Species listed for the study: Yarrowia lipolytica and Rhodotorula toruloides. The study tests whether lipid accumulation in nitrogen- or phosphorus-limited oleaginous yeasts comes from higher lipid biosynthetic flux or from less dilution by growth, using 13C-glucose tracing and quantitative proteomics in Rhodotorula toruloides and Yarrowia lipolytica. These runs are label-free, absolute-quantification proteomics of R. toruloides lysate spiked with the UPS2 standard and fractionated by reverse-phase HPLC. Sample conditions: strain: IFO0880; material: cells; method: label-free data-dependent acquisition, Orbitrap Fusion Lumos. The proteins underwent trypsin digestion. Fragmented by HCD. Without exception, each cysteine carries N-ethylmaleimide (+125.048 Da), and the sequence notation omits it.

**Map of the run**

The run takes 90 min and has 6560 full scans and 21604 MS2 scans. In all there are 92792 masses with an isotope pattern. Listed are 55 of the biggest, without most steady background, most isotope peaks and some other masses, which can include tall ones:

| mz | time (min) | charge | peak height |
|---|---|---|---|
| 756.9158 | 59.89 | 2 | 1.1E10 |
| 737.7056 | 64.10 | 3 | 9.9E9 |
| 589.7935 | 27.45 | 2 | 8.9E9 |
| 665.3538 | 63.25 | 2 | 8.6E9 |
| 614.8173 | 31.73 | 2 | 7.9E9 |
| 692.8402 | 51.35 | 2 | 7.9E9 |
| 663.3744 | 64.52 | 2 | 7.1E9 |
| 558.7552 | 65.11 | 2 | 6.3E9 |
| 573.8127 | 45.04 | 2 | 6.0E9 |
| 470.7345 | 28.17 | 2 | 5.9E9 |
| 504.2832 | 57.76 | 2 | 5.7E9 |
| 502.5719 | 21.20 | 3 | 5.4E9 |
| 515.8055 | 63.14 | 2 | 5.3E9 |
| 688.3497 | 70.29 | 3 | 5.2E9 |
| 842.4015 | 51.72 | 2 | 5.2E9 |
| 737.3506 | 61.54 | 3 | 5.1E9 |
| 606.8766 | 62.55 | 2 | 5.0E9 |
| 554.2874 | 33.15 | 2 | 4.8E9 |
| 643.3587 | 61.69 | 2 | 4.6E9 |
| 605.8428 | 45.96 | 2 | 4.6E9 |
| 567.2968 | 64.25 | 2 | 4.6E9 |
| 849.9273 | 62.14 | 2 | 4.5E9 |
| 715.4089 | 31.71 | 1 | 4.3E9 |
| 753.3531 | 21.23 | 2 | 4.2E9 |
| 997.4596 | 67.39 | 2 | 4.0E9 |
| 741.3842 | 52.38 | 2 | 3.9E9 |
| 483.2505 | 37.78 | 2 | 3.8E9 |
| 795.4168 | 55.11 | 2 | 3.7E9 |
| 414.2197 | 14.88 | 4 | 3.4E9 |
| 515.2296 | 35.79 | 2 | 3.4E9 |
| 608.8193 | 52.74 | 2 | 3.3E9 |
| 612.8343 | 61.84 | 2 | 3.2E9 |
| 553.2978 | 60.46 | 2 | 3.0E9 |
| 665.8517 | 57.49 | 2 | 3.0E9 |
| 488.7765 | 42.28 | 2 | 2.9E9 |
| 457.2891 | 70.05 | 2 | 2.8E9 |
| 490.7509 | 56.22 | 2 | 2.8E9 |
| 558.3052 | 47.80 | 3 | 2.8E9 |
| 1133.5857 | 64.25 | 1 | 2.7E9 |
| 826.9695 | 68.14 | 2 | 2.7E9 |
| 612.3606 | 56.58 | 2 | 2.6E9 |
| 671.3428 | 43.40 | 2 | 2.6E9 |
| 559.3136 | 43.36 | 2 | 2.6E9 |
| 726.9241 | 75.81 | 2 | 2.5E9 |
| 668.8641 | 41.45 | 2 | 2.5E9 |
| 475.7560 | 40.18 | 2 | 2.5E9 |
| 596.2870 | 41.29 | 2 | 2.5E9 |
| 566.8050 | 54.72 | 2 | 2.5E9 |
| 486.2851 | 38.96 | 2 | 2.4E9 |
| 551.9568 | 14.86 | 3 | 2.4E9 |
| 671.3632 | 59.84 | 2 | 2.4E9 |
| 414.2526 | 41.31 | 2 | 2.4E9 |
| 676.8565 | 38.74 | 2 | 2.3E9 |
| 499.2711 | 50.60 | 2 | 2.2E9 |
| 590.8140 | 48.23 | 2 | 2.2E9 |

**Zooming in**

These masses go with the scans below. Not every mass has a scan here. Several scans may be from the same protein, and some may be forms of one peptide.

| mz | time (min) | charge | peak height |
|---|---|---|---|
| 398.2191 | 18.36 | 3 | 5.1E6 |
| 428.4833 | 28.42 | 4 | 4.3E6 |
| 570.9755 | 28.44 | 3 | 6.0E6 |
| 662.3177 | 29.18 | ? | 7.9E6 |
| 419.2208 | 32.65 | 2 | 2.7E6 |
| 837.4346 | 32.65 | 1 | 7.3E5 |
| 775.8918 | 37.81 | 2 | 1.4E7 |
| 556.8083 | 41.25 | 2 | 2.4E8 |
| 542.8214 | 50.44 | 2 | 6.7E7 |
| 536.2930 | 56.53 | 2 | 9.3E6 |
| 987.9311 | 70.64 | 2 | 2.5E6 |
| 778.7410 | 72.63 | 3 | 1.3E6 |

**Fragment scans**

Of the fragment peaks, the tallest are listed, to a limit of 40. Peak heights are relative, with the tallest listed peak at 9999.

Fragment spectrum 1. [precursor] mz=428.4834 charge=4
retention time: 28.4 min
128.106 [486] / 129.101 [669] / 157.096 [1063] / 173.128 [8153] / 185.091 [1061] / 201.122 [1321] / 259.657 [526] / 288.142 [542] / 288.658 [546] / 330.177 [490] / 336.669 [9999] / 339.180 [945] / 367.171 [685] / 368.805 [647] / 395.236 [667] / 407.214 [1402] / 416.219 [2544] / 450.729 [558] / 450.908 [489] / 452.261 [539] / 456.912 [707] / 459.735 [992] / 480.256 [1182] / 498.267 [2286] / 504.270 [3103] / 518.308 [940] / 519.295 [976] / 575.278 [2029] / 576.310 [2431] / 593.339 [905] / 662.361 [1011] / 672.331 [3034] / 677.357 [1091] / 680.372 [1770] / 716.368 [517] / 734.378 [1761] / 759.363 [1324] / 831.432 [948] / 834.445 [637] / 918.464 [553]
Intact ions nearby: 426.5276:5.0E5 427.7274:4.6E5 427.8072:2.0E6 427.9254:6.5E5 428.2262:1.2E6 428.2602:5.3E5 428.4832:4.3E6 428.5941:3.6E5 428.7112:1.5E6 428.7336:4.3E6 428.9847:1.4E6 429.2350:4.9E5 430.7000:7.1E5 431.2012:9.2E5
What it could be: {"TVAASHLISPGTGSERK": "confident"}
Protein: FGENESH: predicted gene_2.592 protein (FGENESH: predicted gene_2.592, A0A0K3CA84)
What each peak is: y1-H2O (129.101); int. SP-CO (157.096); a2 (173.128); int. SP (185.091); b2 (201.122); y5++ (288.658); y6-H2O++ (330.177); y6++ (339.180); int. AASH (367.171); y8-H2O++ (407.214); y8++ (416.219); y9-H2O++ (450.729); y13+++ (456.912); y9++ (459.735); y15+++ (504.270); y5 (576.310); b7-H2O (662.361); y6 (677.357); b7 (680.372); y7-H2O (716.368); y7 (734.378); y8 (831.432); y9 (918.464)

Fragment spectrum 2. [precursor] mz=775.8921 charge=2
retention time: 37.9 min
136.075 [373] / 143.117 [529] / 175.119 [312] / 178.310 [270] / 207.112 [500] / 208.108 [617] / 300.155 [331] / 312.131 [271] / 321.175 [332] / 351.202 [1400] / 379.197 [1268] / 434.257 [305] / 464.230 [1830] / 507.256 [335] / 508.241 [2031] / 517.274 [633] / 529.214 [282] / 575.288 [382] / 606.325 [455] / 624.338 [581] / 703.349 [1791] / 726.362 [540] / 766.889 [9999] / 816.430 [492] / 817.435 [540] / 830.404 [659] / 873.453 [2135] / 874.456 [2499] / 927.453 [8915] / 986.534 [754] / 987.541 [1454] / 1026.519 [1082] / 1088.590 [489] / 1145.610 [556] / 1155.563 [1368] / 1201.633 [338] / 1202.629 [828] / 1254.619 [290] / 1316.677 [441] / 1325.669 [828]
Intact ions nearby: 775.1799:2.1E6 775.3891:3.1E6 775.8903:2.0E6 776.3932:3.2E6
What it could be: {"QPAVEVPPSESPASR": "confident"}
Protein: Phosphatidylethanolamine N-methyltransferase (FGENESH: predicted gene_13.185, A0A0K3CLF7)
What each peak is: y1 (175.119); b2-H2O (208.108); int. AVE (300.155); b4-NH3 (379.197); y9++ (464.230); b5-H2O (507.256); b5-NH3 (508.241); y5 (517.274); b6-H2O (606.325); b6 (624.338); y14-NH3++ (703.349); precursor-H2O++ (766.889); y8 (830.404); y9 (927.453); y10 (1026.519); y11 (1155.563); y13 (1325.669)

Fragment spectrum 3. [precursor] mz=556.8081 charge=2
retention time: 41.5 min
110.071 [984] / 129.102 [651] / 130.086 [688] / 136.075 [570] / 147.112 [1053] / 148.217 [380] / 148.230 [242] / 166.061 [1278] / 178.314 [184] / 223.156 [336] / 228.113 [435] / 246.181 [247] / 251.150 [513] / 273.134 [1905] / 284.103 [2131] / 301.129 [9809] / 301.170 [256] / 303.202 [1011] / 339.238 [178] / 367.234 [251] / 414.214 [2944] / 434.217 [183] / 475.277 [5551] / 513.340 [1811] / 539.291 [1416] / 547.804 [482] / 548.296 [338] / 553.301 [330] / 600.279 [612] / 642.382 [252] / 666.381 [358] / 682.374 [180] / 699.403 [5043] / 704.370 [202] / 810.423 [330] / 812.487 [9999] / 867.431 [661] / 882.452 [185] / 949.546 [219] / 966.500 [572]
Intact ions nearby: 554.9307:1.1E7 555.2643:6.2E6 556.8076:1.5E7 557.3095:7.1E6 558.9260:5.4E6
What it could be: {"YHLGEPIGVK": "confident"}
Protein: Phosphatidylethanolamine N-methyltransferase (FGENESH: predicted gene_13.185, A0A0K3CLF7)
What each peak is: H immonium (110.071); y1-H2O (129.102); y1-NH3 (130.086); Y immonium (136.075); y1 (147.112); int. HL-CO (223.156); y2 (246.181); int. HL (251.150); a2 (273.134); b2 (301.129); y3 (303.202); int. PIGV (367.234); b3 (414.214); b8++ (434.217); y9++ (475.277); y5 (513.340); precursor-H2O++ (547.804); precursor-NH3++ (548.296); b5 (600.279); y6 (642.382); y7-NH3 (682.374); y7 (699.403); y8 (812.487); b8 (867.431); y9 (949.546); b9 (966.500)

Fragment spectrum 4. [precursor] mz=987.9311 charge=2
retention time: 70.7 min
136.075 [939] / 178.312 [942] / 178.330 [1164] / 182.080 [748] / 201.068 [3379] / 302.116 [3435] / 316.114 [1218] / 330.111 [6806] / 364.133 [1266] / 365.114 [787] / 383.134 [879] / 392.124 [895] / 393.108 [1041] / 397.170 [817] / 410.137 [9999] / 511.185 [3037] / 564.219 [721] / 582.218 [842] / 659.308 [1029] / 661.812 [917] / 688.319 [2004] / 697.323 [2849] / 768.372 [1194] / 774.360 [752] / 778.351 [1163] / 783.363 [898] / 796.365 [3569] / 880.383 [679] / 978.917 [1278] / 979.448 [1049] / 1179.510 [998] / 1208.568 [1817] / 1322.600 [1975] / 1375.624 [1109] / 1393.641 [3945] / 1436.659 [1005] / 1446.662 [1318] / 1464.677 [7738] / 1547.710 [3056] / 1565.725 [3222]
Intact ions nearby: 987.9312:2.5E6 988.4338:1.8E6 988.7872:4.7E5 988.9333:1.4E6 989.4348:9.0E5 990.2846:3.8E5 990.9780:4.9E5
What it could be: {"EGEVMLHPSLDNAATCY": "confident"}
Protein: FGENESH: predicted gene_16.17 protein (FGENESH: predicted gene_16.17, A0A0K3CRK1)
What each peak is: Y immonium (136.075); y1 (182.080); int. TC-CO (302.116); b3 (316.114); int. TC (330.111); y2-H2O (392.124); b4-H2O (397.170); y2 (410.137); y3 (511.185); y4-H2O (564.219); y4 (582.218); b6 (659.308); b12++ (661.812); b13-H2O++ (688.319); b13++ (697.323); a7 (768.372); b15-H2O++ (774.360); b7-H2O (778.351); b15++ (783.363); b7 (796.365); precursor-H2O++ (978.917); y10 (1179.510); b11 (1208.568); b12 (1322.600); b13-H2O (1375.624); b13 (1393.641); b14-H2O (1446.662); b14 (1464.677); b15-H2O (1547.710); b15 (1565.725)

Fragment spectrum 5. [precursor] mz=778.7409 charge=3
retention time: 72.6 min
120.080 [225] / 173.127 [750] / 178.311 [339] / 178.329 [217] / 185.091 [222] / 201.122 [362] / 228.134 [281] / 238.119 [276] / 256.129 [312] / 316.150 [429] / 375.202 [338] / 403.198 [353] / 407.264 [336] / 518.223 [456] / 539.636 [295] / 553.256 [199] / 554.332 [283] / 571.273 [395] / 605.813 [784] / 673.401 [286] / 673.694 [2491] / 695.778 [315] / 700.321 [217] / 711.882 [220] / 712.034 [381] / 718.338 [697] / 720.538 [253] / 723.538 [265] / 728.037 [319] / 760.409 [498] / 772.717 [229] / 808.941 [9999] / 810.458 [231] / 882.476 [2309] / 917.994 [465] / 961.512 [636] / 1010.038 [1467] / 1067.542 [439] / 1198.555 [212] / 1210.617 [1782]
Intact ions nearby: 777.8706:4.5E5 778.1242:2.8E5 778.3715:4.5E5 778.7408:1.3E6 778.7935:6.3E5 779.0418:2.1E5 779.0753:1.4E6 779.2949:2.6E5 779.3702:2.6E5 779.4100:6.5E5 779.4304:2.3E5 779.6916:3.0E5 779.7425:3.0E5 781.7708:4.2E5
What it could be: {"SLDPSAFPPLVPHASTSSAPSLR": "probable"}
Protein: Phosphatidylethanolamine N-methyltransferase (FGENESH: predicted gene_13.185, A0A0K3CLF7)
What each peak is: F immonium (120.080); a2 (173.127); int. PS (185.091); b2 (201.122); y4-NH3++ (228.134); int. PSA-H2O (238.119); int. PSA (256.129); b3 (316.150); int. PSAF (403.198); int. PPLV (407.264); b6-H2O (553.256); b6 (571.273); y12++ (605.813); y20+++ (673.694); y14++ (711.882); y21+++ (712.034); b7 (718.338); y15++ (760.409); y16++ (808.941); y17++ (882.476); y18++ (917.994); y19++ (961.512); y20++ (1010.038); y21++ (1067.542); y12 (1210.617)

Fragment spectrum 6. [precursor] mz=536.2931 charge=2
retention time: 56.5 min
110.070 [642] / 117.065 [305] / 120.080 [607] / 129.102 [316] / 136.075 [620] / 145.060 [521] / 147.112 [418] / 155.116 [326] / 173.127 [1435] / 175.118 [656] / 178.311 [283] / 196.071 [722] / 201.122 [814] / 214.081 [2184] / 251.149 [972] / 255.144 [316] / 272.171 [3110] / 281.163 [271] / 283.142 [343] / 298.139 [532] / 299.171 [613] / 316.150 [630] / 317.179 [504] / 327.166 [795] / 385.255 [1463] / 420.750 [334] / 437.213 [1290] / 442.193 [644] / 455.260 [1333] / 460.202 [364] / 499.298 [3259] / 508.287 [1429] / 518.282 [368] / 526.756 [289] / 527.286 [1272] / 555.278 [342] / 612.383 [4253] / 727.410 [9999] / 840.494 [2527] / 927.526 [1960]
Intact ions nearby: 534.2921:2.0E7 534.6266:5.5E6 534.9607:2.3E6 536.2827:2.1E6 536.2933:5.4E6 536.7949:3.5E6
What it could be: {"GSSLDLNLPR": "confident"}
Protein: FGENESH: predicted gene_16.17 protein (FGENESH: predicted gene_16.17, A0A0K3CRK1)
What each peak is: a2 (117.065); b2 (145.060); int. SL-CO (173.127); y1 (175.118); int. SL (201.122); b3-H2O (214.081); y2-NH3 (255.144); y2 (272.171); int. SLD-H2O (298.139); int. SLD (316.150); b4-H2O (327.166); y3 (385.255); y7++ (420.750); b5-H2O (442.193); y8-H2O++ (455.260); b5 (460.202); y4 (499.298); precursor-H2O++ (527.286); b6-H2O (555.278); y5 (612.383); y6 (727.410); y7 (840.494); y8 (927.526)

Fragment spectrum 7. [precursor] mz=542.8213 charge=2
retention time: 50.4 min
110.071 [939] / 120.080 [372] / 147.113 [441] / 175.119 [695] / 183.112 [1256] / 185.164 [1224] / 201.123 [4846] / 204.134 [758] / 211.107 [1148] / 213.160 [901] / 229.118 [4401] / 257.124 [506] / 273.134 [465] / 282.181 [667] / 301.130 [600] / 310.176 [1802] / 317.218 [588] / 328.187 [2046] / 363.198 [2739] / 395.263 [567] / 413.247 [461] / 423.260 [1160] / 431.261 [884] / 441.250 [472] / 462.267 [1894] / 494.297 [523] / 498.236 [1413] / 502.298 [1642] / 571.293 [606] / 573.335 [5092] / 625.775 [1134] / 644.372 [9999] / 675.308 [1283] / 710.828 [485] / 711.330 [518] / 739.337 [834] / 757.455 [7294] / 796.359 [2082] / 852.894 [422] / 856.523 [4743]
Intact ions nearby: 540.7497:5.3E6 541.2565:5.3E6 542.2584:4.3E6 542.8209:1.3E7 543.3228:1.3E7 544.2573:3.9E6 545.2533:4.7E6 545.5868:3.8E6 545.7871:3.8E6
What it could be: {"EVVLAAANIGK": "confident"}
Protein: Phosphatidylethanolamine N-methyltransferase (FGENESH: predicted gene_13.185, A0A0K3CLF7)
What each peak is: y1 (147.113); int. VL-CO (185.164); a2 (201.123); y2 (204.134); b2-H2O (211.107); int. VL (213.160); b2 (229.118); int. AAN (257.124); b3-H2O (310.176); y3 (317.218); b3 (328.187); y4-H2O (413.247); b4-H2O (423.260); y4 (431.261); b5-H2O (494.297); y5 (502.298); y6 (573.335); y7 (644.372); y8 (757.455); y9 (856.523)

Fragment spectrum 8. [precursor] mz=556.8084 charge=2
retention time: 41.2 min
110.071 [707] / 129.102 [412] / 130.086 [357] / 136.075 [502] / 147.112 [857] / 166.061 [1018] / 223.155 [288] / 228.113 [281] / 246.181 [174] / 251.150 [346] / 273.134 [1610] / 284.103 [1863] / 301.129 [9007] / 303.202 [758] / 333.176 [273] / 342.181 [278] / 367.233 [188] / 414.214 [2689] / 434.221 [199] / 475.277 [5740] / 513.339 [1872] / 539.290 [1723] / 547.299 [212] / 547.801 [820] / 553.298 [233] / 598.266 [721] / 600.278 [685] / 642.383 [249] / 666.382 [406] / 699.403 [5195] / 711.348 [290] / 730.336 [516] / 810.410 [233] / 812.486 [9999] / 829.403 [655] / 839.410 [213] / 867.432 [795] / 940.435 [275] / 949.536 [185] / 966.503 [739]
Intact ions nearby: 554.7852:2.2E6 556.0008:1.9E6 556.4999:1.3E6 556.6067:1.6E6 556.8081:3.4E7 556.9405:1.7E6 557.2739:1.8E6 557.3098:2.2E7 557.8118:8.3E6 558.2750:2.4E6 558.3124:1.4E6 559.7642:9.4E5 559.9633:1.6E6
Same precursor as scan 3 and at about the same time. Shared peaks include that scan's y2, y3, y5, y6, y7, y8, y9 and y9++.
What it could be: {"YHLGEPIGVK": "confident"}
Protein: Phosphatidylethanolamine N-methyltransferase (FGENESH: predicted gene_13.185, A0A0K3CLF7)
What each peak is: H immonium (110.071); y1-H2O (129.102); y1-NH3 (130.086); Y immonium (136.075); y1 (147.112); int. HL-CO (223.155); y2 (246.181); int. HL (251.150); a2 (273.134); b2 (301.129); y3 (303.202); int. PIGV (367.233); b3 (414.214); b8++ (434.221); y9++ (475.277); y5 (513.339); precursor-H2O++ (547.801); b5 (600.278); y6 (642.383); y7 (699.403); b7 (810.410); y8 (812.486); b8 (867.432); y9 (949.536); b9 (966.503)

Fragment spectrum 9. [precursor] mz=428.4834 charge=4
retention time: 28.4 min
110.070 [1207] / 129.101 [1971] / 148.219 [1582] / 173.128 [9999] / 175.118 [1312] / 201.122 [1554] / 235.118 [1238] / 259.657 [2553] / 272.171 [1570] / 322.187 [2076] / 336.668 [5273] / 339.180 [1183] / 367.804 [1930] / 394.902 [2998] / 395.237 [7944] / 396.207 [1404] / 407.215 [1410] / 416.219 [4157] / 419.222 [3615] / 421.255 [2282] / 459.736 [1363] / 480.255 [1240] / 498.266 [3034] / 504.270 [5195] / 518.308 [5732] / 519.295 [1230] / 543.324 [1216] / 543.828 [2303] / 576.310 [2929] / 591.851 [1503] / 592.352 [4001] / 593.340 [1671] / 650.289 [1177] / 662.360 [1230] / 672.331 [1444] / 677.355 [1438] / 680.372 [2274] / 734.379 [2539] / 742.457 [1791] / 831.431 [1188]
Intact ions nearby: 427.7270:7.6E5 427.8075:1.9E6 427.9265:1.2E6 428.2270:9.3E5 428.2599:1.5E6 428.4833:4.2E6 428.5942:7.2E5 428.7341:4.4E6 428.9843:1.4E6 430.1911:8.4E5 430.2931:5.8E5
The same precursor as scan 1 and at about the same time. Recurring here: scan 1's y5, y6, y6++, y7, y8, y8++, y9++ and y15+++.
What it could be: {"TVAASHLISPGTGSERK": "confident"}
Protein: FGENESH: predicted gene_2.592 protein (FGENESH: predicted gene_2.592, A0A0K3CA84)
What each peak is: H immonium (110.070); y1-H2O (129.101); a2 (173.128); b2 (201.122); y6++ (339.180); y8-H2O++ (407.215); y8++ (416.219); y9++ (459.736); y15+++ (504.270); y5 (576.310); b7-H2O (662.360); y6 (677.355); b7 (680.372); y7 (734.379); y8 (831.431)

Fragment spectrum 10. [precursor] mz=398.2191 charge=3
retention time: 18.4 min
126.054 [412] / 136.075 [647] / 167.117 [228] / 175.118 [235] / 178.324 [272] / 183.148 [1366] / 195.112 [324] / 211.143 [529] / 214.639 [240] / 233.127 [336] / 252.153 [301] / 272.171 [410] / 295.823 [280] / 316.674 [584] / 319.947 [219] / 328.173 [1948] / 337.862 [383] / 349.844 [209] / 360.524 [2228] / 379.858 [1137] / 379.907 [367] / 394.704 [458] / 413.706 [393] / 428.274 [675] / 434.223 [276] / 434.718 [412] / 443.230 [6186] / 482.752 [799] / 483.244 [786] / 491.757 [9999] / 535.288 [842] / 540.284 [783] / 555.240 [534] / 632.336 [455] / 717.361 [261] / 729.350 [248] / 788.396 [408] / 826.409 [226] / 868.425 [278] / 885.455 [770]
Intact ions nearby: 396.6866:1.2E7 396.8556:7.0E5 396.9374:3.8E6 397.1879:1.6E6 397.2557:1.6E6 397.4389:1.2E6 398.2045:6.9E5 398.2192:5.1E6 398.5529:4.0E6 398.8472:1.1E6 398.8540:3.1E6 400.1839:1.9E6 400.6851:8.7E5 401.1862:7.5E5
What it could be: {"LPPPASSDRPR": "confident"}
Protein: Uncharacterized protein (FGENESH: predicted gene_17.148, A0A0K3CP77)
What each peak is: int. PP-CO (167.117); y1 (175.118); a2 (183.148); int. PP (195.112); b2 (211.143); y3++ (214.639); y2 (272.171); y8+++ (295.823); y9+++ (328.173); y10+++ (360.524); y7++ (394.704); y3 (428.274); y8-H2O++ (434.223); y8-NH3++ (434.718); y8++ (443.230); y9-H2O++ (482.752); y9-NH3++ (483.244); y9++ (491.757); y10++ (540.284); int. PPASSD (555.240); b7-H2O (632.336); y6 (717.361); y7 (788.396); y8-NH3 (868.425); y8 (885.455)

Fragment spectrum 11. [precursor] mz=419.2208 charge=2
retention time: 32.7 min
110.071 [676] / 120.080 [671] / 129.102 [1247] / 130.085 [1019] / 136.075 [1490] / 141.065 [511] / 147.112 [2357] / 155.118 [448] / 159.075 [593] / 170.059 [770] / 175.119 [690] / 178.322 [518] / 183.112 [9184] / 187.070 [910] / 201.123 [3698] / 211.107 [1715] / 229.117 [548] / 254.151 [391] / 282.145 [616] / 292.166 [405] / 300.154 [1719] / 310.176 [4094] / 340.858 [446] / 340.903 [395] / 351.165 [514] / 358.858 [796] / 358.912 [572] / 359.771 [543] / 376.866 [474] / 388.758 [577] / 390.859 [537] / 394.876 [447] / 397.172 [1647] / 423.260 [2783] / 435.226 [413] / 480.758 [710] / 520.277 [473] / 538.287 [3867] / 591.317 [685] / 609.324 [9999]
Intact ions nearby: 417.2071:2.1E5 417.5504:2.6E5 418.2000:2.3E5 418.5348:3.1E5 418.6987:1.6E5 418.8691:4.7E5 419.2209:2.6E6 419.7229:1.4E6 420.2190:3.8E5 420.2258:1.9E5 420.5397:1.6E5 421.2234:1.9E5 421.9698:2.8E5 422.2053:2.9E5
What it could be: {"EVADLYK": "probable"}
Protein: FGENESH: predicted gene_16.17 protein (FGENESH: predicted gene_16.17, A0A0K3CRK1)
What each peak is: y1-H2O (129.102); y1-NH3 (130.085); Y immonium (136.075); y1 (147.112); int. AD-CO (159.075); int. AD (187.070); a2 (201.123); b2-H2O (211.107); b2 (229.117); b3-H2O (282.145); y2-H2O (292.166); b3 (300.154); y2 (310.176); b4-H2O (397.172); y3 (423.260); y4-H2O (520.277); y4 (538.287); y5-H2O (591.317); y5 (609.324)

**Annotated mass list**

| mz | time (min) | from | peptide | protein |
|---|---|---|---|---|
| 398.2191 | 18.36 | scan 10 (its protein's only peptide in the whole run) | LPPPASSDRPR | Uncharacterized protein (A0A0K3CP77) (rests on one peptide) |
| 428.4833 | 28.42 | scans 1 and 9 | TVAASHLISPGTGSERK | FGENESH: predicted gene_2.592 protein (A0A0K3CA84) |
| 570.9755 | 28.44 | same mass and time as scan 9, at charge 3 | TVAASHLISPGTGSERK | FGENESH: predicted gene_2.592 protein (A0A0K3CA84) |
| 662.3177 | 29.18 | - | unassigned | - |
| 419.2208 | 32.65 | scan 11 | EVADLYK | FGENESH: predicted gene_16.17 protein (A0A0K3CRK1) |
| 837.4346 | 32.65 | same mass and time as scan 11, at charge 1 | EVADLYK | FGENESH: predicted gene_16.17 protein (A0A0K3CRK1) |
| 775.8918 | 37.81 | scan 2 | QPAVEVPPSESPASR | Phosphatidylethanolamine N-methyltransferase (A0A0K3CLF7) |
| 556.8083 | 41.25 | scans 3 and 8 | YHLGEPIGVK | Phosphatidylethanolamine N-methyltransferase (A0A0K3CLF7) |
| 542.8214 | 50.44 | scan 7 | EVVLAAANIGK | Phosphatidylethanolamine N-methyltransferase (A0A0K3CLF7) |
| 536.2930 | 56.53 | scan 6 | GSSLDLNLPR | FGENESH: predicted gene_16.17 protein (A0A0K3CRK1) |
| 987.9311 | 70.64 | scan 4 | EGEVMLHPSLDNAATCY | FGENESH: predicted gene_16.17 protein (A0A0K3CRK1) |
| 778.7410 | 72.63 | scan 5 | SLDPSAFPPLVPHASTSSAPSLR | Phosphatidylethanolamine N-methyltransferase (A0A0K3CLF7) |

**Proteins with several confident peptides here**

- Scans 2, 3, 5, 7 and 8: 4 peptides of Phosphatidylethanolamine N-methyltransferase (FGENESH: predicted gene_13.185, A0A0K3CLF7). These scans cover residues 755-787, 966-980 and 1016-1026 of its 1055 residues.
- Scans 4, 6 and 11: 3 peptides of FGENESH: predicted gene_16.17 protein (FGENESH: predicted gene_16.17, A0A0K3CRK1). These scans cover residues 1030-1039, 1117-1133 and 1217-1223 of its 1547 residues.